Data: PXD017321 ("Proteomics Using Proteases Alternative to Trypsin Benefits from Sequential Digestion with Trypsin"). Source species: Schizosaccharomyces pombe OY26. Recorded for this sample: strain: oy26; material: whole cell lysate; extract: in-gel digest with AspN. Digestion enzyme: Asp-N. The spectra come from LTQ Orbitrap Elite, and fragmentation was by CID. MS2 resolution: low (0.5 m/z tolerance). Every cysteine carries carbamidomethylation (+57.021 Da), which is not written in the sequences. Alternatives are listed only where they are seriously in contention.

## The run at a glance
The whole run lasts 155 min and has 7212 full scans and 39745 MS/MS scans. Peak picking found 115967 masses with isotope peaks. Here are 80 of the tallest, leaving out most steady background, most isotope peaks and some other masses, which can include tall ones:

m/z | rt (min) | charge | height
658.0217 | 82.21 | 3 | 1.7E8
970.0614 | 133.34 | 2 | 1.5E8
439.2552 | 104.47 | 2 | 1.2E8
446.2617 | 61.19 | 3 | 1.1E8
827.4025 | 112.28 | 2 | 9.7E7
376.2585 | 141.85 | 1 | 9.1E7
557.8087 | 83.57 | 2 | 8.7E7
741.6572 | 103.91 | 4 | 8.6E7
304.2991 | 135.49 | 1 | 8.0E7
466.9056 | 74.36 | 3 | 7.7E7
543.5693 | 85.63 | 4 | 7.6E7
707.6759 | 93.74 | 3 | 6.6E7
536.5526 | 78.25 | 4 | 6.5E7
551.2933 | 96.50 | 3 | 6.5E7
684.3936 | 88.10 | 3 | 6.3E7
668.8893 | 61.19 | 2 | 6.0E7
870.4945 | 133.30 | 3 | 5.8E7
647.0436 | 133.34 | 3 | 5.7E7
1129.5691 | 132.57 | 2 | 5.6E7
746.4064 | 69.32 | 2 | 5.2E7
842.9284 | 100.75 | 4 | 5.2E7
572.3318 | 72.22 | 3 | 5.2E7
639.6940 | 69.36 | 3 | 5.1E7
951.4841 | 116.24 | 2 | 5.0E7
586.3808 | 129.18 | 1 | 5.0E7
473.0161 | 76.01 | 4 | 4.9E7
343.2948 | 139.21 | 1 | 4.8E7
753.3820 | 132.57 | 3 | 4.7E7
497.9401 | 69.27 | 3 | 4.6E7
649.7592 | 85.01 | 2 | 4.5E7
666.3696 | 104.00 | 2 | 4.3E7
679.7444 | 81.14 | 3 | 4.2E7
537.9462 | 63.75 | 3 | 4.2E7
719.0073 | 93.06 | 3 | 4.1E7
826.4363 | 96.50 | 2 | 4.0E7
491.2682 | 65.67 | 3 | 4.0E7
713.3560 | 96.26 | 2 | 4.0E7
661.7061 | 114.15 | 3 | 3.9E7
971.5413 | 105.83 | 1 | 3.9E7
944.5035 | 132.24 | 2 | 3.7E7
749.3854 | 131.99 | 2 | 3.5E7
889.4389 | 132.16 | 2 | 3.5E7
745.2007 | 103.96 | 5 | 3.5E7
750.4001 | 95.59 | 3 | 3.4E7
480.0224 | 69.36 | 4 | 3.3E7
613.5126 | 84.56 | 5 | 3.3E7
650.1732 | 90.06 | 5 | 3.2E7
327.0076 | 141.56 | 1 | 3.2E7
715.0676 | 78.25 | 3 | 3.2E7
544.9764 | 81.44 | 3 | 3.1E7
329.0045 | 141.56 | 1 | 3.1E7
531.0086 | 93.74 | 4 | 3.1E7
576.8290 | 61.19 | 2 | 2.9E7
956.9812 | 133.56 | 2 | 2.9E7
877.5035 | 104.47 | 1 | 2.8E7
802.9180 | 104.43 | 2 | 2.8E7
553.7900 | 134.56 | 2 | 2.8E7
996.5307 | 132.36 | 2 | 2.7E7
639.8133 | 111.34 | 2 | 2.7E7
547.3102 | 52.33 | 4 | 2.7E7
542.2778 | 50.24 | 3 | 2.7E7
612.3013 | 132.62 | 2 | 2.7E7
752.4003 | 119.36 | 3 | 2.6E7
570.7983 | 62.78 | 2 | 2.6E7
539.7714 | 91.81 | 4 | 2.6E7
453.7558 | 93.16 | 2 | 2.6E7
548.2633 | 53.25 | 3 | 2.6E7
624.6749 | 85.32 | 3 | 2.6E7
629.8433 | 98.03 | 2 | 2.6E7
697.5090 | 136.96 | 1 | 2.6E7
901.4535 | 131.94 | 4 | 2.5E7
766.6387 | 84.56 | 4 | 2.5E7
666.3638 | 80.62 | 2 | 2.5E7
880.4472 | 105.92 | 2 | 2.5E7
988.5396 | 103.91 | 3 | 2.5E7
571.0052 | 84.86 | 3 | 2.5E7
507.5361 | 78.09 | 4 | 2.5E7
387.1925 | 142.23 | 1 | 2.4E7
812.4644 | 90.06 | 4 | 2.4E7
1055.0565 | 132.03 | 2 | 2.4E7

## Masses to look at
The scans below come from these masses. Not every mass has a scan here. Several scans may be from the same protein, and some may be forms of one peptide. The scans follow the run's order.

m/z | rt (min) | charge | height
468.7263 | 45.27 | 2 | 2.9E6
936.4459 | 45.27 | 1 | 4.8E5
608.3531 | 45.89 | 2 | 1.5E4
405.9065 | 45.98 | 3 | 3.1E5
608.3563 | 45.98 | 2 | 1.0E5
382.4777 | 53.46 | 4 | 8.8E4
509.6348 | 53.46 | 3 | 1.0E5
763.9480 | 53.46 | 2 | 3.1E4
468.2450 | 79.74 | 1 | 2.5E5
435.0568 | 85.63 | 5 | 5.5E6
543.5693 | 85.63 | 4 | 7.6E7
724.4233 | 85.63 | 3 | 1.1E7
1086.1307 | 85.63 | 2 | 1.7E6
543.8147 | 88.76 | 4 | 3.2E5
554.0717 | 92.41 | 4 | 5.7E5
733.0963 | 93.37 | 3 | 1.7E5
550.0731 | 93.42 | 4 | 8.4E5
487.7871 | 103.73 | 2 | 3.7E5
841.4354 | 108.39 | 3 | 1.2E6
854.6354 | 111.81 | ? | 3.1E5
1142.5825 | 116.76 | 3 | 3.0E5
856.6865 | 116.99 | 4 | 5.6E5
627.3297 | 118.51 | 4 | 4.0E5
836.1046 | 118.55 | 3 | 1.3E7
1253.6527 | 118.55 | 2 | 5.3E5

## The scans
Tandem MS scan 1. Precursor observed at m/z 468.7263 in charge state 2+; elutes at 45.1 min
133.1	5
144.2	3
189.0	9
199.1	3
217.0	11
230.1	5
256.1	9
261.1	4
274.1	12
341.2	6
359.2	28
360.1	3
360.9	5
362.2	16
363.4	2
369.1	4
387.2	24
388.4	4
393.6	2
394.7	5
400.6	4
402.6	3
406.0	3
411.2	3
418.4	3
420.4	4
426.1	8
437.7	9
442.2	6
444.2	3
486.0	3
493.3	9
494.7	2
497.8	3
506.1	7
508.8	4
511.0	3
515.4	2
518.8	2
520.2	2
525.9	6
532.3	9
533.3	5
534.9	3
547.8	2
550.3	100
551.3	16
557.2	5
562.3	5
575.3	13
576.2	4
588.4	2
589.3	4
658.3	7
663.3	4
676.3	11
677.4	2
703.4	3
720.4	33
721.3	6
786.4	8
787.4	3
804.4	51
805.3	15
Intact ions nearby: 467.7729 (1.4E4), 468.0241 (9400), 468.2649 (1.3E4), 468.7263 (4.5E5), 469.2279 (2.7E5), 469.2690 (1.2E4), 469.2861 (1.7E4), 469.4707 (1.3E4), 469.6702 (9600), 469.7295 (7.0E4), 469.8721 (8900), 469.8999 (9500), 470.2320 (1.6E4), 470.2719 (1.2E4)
Identified fragments:
- y1+ +N, 133.1
- y2+ +K, 261.1
- y3+ +T, 362.2
- y4+ +M, 493.3
- y5+ +G, 550.3
- y6+ +I, 663.3
- y7+ +G, 720.4
- b2+ +DT, 217.0
- b3+ +G, 274.1
- b4+ +I, 387.2
- b5+ +G, 444.2
- b6+ +M, 575.3
- b7+ +T, 676.3
- b8+ +K, 804.4
- y5-H2O+, 532.3
- y7-NH3+, 703.4
- b2-H2O+, 199.1
- b3-H2O+, 256.1
- b4-H2O+, 369.1
- b5-H2O+, 426.1
- b6-H2O+, 557.2
- b7-H2O+, 658.3
- b8-H2O+, 786.4
- a2+, 189.0
- a4+, 359.2
- y3+ isotope, 363.4
- b4+ isotope, 388.4
- y5+ isotope, 551.3
- b6+ isotope, 576.2
- b7+ isotope, 677.4
- y7+ isotope, 721.3
- b8+ isotope, 805.3
Peptide candidates:
1) DTGIGMTKN	very high, 99%

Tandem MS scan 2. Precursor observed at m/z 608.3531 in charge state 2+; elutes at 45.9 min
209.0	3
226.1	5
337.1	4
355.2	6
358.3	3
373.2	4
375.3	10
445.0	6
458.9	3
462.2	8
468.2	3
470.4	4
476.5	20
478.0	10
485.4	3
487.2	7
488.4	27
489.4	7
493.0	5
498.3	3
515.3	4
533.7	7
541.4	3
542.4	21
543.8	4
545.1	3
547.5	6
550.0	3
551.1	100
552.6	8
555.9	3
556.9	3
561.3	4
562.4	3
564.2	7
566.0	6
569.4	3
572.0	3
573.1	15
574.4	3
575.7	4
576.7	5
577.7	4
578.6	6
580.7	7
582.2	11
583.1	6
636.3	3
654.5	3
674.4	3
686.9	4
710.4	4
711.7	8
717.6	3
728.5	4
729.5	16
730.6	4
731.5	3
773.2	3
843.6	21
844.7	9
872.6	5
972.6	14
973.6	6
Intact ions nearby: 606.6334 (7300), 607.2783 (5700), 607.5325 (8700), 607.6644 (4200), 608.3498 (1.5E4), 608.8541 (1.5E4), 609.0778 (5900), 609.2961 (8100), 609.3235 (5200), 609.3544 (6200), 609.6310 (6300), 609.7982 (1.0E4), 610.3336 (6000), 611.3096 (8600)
Identified fragments:
- y3+ +SIR, 375.3
- y4+ +L, 488.4
- y6+ +KI, 729.5
- y7+ +N, 843.6
- y8+ +E, 972.6
- y9++ +K, 551.1
- b3+ +DKE, 373.2
- b4+ +N, 487.2
- b6+ +KI, 728.5
- y3-NH3+, 358.3
- y8-H2O++, 478.0
- b2-H2O+, 226.1
- b3-H2O+, 355.2
- b6-H2O+, 710.4
- y4+ isotope, 489.4
- y6+ isotope, 730.6
- y7+ isotope, 844.7
- y8+ isotope, 973.6
Peptide candidates:
1) DKENKILSIR	high, 90%

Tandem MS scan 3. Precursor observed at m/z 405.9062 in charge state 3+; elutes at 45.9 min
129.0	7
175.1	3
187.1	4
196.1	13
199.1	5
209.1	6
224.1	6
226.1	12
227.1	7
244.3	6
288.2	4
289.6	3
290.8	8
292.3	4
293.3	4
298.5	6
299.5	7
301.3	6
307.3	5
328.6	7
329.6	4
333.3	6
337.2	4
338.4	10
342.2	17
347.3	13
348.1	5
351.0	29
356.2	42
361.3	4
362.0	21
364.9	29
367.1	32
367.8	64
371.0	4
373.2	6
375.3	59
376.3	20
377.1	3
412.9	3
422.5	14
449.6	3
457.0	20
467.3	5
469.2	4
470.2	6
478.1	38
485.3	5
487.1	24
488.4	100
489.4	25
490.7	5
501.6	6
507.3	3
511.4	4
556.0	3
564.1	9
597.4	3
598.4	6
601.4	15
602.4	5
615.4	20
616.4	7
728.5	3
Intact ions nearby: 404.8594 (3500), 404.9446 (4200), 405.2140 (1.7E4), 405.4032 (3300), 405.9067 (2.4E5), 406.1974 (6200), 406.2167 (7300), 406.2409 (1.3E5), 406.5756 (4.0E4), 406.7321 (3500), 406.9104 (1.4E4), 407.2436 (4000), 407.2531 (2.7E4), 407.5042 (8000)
Same neutral mass as scan 2, in a different charge state and at about the same time. Recurring here: that scan's b3+, b6+, y3+ and y4+.
Identified fragments:
- y1+ +R, 175.1
- y2+ +I, 288.2
- y3+ +S, 375.3
- y4+ +L, 488.4
- y5+ +I, 601.4
- y5++, 301.3
- y7++ +NK, 422.5
- y8++ +E, 487.1
- y9+++ +K, 367.8
- b3+ +DKE, 373.2
- b5+ +NK, 615.4
- b6+ +I, 728.5
- b6++, 364.9
- y8-H2O++, 478.1
- b2-H2O+, 226.1
- b4-H2O+, 469.2
- b4-NH3+, 470.2
- y3+ isotope, 376.3
- y4+ isotope, 489.4
- y5+ isotope, 602.4
- b5+ isotope, 616.4
Peptide candidates:
1) DKENKILSIR	very high, 99%

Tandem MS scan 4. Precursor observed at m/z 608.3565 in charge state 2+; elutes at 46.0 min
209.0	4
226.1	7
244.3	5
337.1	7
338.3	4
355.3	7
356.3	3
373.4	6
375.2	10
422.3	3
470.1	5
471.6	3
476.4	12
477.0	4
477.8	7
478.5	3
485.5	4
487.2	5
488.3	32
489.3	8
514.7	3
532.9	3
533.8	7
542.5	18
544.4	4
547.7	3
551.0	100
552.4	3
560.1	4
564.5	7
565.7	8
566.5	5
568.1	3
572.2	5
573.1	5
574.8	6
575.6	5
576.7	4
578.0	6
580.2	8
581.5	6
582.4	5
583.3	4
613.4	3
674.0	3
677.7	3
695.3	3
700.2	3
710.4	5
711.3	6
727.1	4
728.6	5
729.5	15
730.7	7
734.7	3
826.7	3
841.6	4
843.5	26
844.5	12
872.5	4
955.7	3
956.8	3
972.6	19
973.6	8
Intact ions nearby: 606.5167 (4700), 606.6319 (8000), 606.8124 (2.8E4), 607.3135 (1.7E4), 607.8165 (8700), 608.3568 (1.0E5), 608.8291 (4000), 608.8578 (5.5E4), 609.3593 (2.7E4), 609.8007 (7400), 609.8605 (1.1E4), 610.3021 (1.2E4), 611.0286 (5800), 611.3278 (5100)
The same precursor as scan 2 and at about the same time. Shared peaks include scan 2's b4+, y3+, y4+, y6+, y7+, y8+ and y9++.
Identified fragments:
- y3+ +SIR, 375.2
- y4+ +L, 488.3
- y6+ +KI, 729.5
- y7+ +N, 843.5
- y8+ +E, 972.6
- y9++ +K, 551.0
- b2+ +DK, 244.3
- b4+ +EN, 487.2
- b7+ +KIL, 841.6
- b2-H2O+, 226.1
- b4-NH3+, 470.1
- b6-H2O+, 710.4
- b6-NH3+, 711.3
- y4+ isotope, 489.3
- y6+ isotope, 730.7
- y7+ isotope, 844.5
- y8+ isotope, 973.6
Peptide candidates:
1) DKENKILSIR	very high, 99%

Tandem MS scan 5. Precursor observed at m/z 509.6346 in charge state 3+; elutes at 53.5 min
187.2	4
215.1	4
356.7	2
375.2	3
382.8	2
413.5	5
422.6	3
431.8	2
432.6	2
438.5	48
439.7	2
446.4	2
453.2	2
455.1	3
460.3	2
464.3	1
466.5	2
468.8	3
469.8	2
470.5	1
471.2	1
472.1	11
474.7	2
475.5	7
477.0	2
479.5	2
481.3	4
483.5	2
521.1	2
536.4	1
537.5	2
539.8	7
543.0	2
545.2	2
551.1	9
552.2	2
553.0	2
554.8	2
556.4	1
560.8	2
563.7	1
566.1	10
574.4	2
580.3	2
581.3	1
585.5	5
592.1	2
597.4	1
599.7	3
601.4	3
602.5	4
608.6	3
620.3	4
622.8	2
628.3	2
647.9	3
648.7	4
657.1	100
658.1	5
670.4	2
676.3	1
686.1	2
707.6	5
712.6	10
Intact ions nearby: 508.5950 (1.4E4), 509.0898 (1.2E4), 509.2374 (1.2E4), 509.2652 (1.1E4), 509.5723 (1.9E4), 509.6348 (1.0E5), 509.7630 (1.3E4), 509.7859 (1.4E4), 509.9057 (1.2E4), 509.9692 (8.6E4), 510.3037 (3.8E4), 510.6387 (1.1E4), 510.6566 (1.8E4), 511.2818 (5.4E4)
Identified fragments:
- y3+ +SIR, 375.2
- y5+ +IL, 601.4
- y9++, 551.1
- y11++ +PD, 657.1
- y11+++, 438.5
- y12++ +T, 707.6
- y12+++, 472.1
- b2+ +IT, 215.1
- a2+, 187.2
Peptide candidates:
1) ITPDKENKILSIR	very high, 99%

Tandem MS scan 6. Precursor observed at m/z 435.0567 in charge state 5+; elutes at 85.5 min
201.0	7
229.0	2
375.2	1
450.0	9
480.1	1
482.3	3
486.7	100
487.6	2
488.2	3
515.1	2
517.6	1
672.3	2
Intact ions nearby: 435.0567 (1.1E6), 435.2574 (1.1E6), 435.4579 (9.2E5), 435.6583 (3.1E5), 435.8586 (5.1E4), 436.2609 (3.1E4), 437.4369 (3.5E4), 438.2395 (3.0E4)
Against scan 3, the neutral mass is about 955.55 Da heavier. The peaks in common include that scan's y3+, y4+ and y8++.
Identified fragments:
- y3+ +SIR, 375.2
- y4+ +L, 488.2
- y8++, 486.7
- b2+ +DL, 229.0
- a2+, 201.0
Peptide candidates:
1) DLFIRITPDKENKILSIR	low, 60%

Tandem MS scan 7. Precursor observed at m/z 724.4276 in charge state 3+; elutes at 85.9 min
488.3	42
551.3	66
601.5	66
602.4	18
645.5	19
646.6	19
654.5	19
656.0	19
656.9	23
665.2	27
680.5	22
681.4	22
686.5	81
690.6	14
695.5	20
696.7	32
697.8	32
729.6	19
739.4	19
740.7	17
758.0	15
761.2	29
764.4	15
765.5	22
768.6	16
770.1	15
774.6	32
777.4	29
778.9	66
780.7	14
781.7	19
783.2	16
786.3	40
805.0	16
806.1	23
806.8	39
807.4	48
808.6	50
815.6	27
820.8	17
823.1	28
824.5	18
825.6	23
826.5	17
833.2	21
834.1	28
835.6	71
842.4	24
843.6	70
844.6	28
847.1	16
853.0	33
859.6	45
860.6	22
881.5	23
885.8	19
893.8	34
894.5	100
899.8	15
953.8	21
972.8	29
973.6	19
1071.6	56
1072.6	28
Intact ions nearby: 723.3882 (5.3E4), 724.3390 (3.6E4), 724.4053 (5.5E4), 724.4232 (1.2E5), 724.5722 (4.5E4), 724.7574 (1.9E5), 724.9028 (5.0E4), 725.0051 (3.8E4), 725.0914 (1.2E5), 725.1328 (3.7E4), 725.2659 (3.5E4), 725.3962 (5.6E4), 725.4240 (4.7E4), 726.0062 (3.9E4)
Compared with scan 5, this peptide measures about 644.38 Da heavier. The peaks in common include that scan's y5+ and y9++. Moved by the same mass, divided by the ion's charge: that scan's b2+ to 859.6 (b7+ here), y12+++ to 686.5 (y17+++ here).
Identified fragments:
- y4+, 488.3
- y5+ +I, 601.5
- y6+ +K, 729.6
- y7+ +N, 843.6
- y8+ +E, 972.8
- y9++ +K, 551.3
- y17+++, 686.5
- b5+, 645.5
- b7+ +IT, 859.6
- b9+ +PD, 1071.6
- b11++ +KE, 665.2
- b13++ +NK, 786.3
- y5+ isotope, 602.4
- y7+ isotope, 844.6
- b7+ isotope, 860.6
- y8+ isotope, 973.6
- b9+ isotope, 1072.6
Peptide candidates:
1) DLFIRITPDKENKILSIR	high, 90%

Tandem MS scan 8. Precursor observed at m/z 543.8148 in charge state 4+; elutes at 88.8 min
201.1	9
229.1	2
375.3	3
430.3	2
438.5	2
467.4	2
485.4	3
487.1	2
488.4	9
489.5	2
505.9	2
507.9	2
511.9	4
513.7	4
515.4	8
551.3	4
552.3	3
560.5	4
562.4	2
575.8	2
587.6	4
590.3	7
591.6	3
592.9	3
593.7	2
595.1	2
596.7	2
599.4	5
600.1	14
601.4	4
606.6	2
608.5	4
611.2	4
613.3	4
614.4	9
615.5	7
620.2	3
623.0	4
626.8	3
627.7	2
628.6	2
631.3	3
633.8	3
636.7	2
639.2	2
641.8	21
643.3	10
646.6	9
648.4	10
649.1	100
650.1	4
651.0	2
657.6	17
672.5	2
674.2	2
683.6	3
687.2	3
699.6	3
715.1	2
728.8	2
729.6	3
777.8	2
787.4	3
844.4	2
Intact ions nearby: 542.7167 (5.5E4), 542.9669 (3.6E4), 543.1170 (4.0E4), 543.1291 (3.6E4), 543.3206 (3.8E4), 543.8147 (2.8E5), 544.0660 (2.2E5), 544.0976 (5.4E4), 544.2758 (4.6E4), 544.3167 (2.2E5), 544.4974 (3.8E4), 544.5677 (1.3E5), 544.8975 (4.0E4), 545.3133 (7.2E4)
Compared with scan 7, the neutral mass is about 0.97 Da heavier. Shared peaks include scan 7's y4+, y5+, y6+ and y9++.
Identified fragments:
- y3+ +SIR, 375.3
- y4+ +L, 488.4
- y5+ +I, 601.4
- y6+ +K, 729.6
- y7+ +N(+0.98), 844.4
- y9++ +KE, 551.3
- y11++ +PD, 657.6
- y16+++, 649.1
- b2+ +DL, 229.1
- y11-H2O++, 648.4
- a2+, 201.1
- y4+ isotope, 489.5
Peptide candidates:
1) DLFIRITPDKEN(+0.98)KILSIR	very high, 98%

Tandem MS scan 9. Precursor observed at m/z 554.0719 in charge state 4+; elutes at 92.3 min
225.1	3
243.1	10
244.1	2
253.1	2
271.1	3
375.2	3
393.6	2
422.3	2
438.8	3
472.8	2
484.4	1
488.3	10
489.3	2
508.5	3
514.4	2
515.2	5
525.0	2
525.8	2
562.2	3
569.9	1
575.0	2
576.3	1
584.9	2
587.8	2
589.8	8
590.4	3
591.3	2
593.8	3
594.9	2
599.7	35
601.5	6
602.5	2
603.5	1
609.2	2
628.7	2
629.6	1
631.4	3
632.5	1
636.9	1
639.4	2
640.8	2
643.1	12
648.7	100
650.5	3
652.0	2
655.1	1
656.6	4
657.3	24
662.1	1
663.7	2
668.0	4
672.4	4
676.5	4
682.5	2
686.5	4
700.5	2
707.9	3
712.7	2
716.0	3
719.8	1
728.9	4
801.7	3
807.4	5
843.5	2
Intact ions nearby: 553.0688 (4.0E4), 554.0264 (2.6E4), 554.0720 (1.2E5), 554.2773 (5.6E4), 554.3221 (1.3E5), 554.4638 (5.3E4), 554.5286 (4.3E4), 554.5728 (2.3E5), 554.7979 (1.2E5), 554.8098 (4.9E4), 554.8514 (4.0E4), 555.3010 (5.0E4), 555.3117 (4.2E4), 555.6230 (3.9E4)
Identified fragments: -
Peptide candidates: not identified

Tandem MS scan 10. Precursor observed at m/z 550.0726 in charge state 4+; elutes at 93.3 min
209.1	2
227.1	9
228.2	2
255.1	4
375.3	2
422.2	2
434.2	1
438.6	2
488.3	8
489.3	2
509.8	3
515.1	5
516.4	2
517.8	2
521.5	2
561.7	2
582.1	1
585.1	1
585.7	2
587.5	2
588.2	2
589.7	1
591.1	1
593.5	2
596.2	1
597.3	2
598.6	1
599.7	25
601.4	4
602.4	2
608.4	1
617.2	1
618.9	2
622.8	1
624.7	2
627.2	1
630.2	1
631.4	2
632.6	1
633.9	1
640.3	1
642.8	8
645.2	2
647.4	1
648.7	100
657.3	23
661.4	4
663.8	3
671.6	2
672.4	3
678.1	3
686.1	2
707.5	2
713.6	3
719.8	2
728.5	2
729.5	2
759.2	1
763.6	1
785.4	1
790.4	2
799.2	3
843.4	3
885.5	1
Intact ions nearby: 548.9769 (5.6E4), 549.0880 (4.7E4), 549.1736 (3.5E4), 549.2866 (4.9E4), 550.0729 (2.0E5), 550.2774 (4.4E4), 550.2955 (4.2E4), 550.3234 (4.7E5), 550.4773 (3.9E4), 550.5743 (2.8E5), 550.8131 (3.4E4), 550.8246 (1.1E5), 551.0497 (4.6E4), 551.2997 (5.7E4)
Against scan 7, this peptide measures about 26.00 Da heavier. Shared peaks include scan 7's y4+, y5+ and y7+. Shifted by that mass, divided by the ion's charge: that scan's b11++ to 678.1, b13++ to 799.2.
Identified fragments:
- y3+ +SIR, 375.3
- y4+ +L, 488.3
- y5+ +I, 601.4
- y7+ +NK, 843.4
- y11++, 657.3
- y13+++ +IT, 509.8
- y16+++ +FIR, 648.7
- b2+ +(+26.02)-DL, 255.1
- b11++, 678.1
- b13++ +NK, 799.2
- a2+, 227.1
- y15+++ or y10-H2O++, 599.7
- y16-H2O+++ or y16-NH3+++, 642.8
- y4+ isotope, 489.3
Peptide candidates:
1) (+26.02)-DLFIRITPDKENKILSIR	high, 85%

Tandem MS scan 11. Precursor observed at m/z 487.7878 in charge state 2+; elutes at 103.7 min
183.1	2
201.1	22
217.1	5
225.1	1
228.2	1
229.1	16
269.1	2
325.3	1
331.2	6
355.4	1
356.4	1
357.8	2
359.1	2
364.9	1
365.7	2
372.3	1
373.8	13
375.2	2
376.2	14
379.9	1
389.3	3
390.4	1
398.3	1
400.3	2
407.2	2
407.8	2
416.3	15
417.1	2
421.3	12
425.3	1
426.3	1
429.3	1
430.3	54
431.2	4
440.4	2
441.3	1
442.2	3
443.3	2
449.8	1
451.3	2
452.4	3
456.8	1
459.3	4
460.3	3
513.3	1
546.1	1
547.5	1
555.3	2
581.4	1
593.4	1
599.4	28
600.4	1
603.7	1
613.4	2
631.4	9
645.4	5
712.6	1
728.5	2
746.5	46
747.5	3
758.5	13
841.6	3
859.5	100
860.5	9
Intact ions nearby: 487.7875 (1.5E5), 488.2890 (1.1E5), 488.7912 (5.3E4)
Identified fragments:
- y2+ +TP, 217.1
- y5+ +IRI, 599.4
- y6+ +F, 746.5
- y6++, 373.8
- y7+ +L, 859.5
- b2+ +DL, 229.1
- b3+ +F, 376.2
- b5+ +IR, 645.4
- b6+ +I, 758.5
- y6-H2O+, 728.5
- a2+, 201.1
- y7-H2O++ or b7-H2O++, 421.3
- y7++ or b7++, 430.3
- y5+ isotope, 600.4
- y6+ isotope, 747.5
- y7+ isotope, 860.5
Peptide candidates:
1) DLFIRITP	moderate, 75%
2) LDFIRITP	very low, 25%
The peaks leave doubt about the order of one residue pair.

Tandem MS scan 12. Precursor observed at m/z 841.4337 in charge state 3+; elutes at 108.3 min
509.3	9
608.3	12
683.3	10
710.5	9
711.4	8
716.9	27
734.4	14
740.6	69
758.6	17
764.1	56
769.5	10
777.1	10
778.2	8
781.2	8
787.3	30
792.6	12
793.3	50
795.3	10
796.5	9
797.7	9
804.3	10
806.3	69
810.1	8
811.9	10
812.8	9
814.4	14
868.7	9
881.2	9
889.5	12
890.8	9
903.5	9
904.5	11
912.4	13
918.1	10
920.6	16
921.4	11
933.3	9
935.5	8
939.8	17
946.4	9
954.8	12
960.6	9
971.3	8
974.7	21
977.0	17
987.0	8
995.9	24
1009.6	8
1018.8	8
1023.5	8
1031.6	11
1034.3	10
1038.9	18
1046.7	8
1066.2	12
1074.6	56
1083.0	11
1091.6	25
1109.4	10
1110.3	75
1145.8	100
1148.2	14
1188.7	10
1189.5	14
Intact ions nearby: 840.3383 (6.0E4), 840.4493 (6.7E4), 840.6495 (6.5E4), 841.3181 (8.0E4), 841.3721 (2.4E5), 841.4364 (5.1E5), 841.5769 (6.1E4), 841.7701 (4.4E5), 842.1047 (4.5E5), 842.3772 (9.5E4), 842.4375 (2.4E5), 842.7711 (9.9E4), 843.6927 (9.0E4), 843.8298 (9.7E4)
Identified fragments:
- y19++, 920.6
- y20++ +L, 977.0
- y21++ +N, 1034.3
- b6+, 683.3
- b7+ +G, 740.6
- b10+ +VIA, 1023.5
- b22+++, 764.1
- b23++ +S, 1188.7
- b9-NH3+, 935.5
- b21++ or y11-NH3+, 1109.4
Peptide candidates:
1) DLINNLGVIAKSGTKQFM(+15.99)EAAASGA	high, 90%

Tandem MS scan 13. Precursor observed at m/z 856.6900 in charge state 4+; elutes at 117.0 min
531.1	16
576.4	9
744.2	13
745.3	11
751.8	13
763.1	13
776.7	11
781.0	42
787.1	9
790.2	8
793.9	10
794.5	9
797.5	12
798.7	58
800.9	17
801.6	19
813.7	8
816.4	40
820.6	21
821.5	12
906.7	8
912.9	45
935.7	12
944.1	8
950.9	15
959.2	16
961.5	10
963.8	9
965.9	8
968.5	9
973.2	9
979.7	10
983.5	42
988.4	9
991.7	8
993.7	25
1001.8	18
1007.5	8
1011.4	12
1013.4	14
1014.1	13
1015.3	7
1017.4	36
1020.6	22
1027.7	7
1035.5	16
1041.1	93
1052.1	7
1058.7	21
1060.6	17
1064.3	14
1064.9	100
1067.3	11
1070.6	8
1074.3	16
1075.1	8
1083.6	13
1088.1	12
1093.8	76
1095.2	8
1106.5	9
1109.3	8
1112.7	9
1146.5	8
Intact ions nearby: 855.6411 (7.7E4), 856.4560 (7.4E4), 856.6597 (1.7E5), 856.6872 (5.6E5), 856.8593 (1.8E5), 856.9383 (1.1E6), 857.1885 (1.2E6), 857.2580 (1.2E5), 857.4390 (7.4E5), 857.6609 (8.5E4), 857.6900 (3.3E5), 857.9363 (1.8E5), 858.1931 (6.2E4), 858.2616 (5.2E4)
Identified fragments:
- y7+, 576.4
- y19++, 912.9
- b11+, 1146.5
- b15++, 800.9
- b18++ +GVI, 935.7
Peptide candidates:
1) DTGIGMTKNDLINNLGVIAKSGTKQFMEAAASGA	high, 90%

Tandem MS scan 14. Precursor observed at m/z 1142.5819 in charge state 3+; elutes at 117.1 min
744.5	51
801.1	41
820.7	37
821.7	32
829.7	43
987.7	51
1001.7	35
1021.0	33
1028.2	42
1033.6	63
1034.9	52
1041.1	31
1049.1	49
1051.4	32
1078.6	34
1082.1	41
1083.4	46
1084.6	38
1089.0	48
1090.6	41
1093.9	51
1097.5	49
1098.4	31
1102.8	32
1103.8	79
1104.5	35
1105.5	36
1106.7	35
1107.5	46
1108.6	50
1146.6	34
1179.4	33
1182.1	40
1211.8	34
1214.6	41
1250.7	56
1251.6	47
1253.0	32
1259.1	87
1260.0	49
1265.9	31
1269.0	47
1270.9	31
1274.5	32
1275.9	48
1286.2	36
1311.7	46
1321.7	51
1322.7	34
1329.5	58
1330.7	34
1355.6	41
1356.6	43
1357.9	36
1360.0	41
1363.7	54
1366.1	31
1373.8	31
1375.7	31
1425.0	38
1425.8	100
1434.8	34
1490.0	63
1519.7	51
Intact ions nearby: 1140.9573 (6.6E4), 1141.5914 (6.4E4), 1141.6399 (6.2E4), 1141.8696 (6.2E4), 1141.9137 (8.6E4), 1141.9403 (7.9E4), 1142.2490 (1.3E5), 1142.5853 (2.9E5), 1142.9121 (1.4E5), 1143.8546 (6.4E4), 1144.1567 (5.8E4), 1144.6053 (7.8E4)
Identified fragments:
- y12+, 1211.8
- y13+ +G, 1269.0
- y22++, 1083.4
- y30++, 1519.7
- b10+, 1033.6
- b13+ +LIN, 1373.8
- b22++, 1107.5
- b27++, 1425.0
Peptide candidates:
1) DTGIGMTKNDLINNLGVIAKSGTKQFMEAAASGA selected as M+2	moderate, 65%
2) DTGIGMTKNDLINN(+0.98)LGVIAKSGTKQFMEAAASGA selected as M+1	very low, 10%
3) DTGIGMTKNDLINNLGVIAKSGTKQ(+0.98)FMEAAASGA selected as M+1	very low, 5%
4) DTGIGMTKNDLIN(+0.98)NLGVIAKSGTKQFMEAAASGA selected as M+1	very low, 5%
A deamidated peptide is hard to tell from a heavier isotope of the unmodified one.

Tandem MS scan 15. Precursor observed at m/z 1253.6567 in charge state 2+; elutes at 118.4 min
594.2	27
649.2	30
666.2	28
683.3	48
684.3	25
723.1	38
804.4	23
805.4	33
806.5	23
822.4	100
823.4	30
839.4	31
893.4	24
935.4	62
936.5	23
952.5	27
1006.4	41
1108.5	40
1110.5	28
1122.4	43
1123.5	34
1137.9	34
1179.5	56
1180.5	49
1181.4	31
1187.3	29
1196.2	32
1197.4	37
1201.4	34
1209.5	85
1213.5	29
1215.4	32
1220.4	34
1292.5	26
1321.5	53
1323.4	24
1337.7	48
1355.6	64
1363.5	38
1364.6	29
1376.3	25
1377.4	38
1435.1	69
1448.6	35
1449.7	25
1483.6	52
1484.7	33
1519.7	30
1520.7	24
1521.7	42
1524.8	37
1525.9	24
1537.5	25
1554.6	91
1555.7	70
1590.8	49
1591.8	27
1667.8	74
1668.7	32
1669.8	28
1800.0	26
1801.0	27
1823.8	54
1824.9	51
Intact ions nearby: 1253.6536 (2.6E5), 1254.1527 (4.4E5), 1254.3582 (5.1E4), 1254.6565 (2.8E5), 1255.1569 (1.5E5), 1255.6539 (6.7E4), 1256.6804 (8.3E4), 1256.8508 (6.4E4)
Identified fragments:
- y11+, 1110.5
- y14+ +SGT, 1355.6
- y15+ +K, 1483.6
- y16+ +A, 1554.6
- y17+ +I, 1667.8
- y19+ +GV, 1823.8
- y24++, 1196.2
- b6+, 683.3
- b8+ +GV, 839.4
- b9+ +I, 952.5
- b15+, 1524.8
- b17+ +QF, 1800.0
- b6-NH3+, 666.2
- b9-NH3+, 935.4
- b6+ isotope, 684.3
- b9-NH3+ isotope, 936.5
- y15+ isotope, 1484.7
- b15+ isotope, 1525.9
- y16+ isotope, 1555.7
- y17+ isotope, 1668.7
- b17+ isotope, 1801.0
- y19+ isotope, 1824.9
Peptide candidates:
1) DLINNLGVIAKSGTKQFMEAAASGA	high, 90%

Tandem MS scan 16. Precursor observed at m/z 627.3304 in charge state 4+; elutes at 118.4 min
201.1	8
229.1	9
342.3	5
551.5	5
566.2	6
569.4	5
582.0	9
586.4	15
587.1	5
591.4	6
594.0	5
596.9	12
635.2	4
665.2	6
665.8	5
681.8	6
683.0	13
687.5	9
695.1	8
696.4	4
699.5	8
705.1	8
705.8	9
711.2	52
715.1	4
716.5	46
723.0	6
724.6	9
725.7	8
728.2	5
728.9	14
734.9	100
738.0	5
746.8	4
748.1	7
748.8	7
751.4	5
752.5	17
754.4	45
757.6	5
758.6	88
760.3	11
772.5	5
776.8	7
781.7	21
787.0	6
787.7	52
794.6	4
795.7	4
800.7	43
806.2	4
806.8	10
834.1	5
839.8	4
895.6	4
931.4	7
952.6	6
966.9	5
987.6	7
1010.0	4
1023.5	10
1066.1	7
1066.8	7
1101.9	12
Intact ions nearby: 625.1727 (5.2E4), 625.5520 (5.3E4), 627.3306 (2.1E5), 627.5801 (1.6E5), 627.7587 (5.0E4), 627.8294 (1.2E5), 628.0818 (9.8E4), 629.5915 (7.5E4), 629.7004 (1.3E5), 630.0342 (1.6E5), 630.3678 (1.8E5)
Identified fragments:
- y23+++, 760.3
- b2+ +DL, 229.1
- b9+, 952.6
- b10+ +A, 1023.5
- b19+++, 687.5
- b20++ +A, 1066.1
- b20+++, 711.2
- b21++ +A, 1101.9
- b21+++, 734.9
- b22+++ +A, 758.6
- b23+++ +S, 787.7
- b24+++ +G, 806.8
- a2+, 201.1
Peptide candidates:
1) DLINNLGVIAKSGTKQFMEAAASGA	very high, 98%

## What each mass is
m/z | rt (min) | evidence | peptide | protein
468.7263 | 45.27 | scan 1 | DTGIGMTKN | swo1
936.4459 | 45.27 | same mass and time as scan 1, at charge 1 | DTGIGMTKN | swo1
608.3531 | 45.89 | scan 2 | DKENKILSIR | swo1
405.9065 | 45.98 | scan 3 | DKENKILSIR | swo1
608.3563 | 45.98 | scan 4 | DKENKILSIR | swo1
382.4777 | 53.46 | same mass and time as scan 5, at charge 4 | ITPDKENKILSIR | swo1
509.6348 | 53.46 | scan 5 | ITPDKENKILSIR | swo1
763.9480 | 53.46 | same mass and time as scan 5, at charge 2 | ITPDKENKILSIR | swo1
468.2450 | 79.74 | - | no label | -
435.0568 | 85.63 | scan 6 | DLFIRITPDKENKILSIR (uncertain) | swo1, if the peptide is right
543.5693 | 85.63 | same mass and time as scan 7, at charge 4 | DLFIRITPDKENKILSIR | swo1
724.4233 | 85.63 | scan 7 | DLFIRITPDKENKILSIR | swo1
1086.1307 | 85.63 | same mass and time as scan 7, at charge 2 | DLFIRITPDKENKILSIR | swo1
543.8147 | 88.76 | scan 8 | DLFIRITPDKEN(+0.98)KILSIR | swo1
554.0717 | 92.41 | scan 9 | no label | -
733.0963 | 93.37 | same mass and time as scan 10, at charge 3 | (+26.02)-DLFIRITPDKENKILSIR | swo1
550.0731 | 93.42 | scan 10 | (+26.02)-DLFIRITPDKENKILSIR | swo1
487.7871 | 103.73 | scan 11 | DLFIRITP (uncertain) | swo1, if the peptide is right
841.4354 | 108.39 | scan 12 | DLINNLGVIAKSGTKQFM(+15.99)EAAASGA | swo1
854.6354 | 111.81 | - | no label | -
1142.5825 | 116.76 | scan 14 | DTGIGMTKNDLINNLGVIAKSGTKQFMEAAASGA selected as M+2 (uncertain) | swo1
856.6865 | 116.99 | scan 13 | DTGIGMTKNDLINNLGVIAKSGTKQFMEAAASGA | swo1
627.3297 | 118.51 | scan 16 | DLINNLGVIAKSGTKQFMEAAASGA | swo1
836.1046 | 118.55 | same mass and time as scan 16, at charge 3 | DLINNLGVIAKSGTKQFMEAAASGA | swo1
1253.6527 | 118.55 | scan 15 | DLINNLGVIAKSGTKQFMEAAASGA | swo1

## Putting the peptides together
- Scans 1, 2, 3, 4, 5, 7, 8, 10, 12, 13, 14, 15 and 16: 6 peptides of Heat shock protein 90 homolog (swo1, P41887). These scans cover residues 62-113 of its 704 residues. Scans 6 and 11 may belong here too.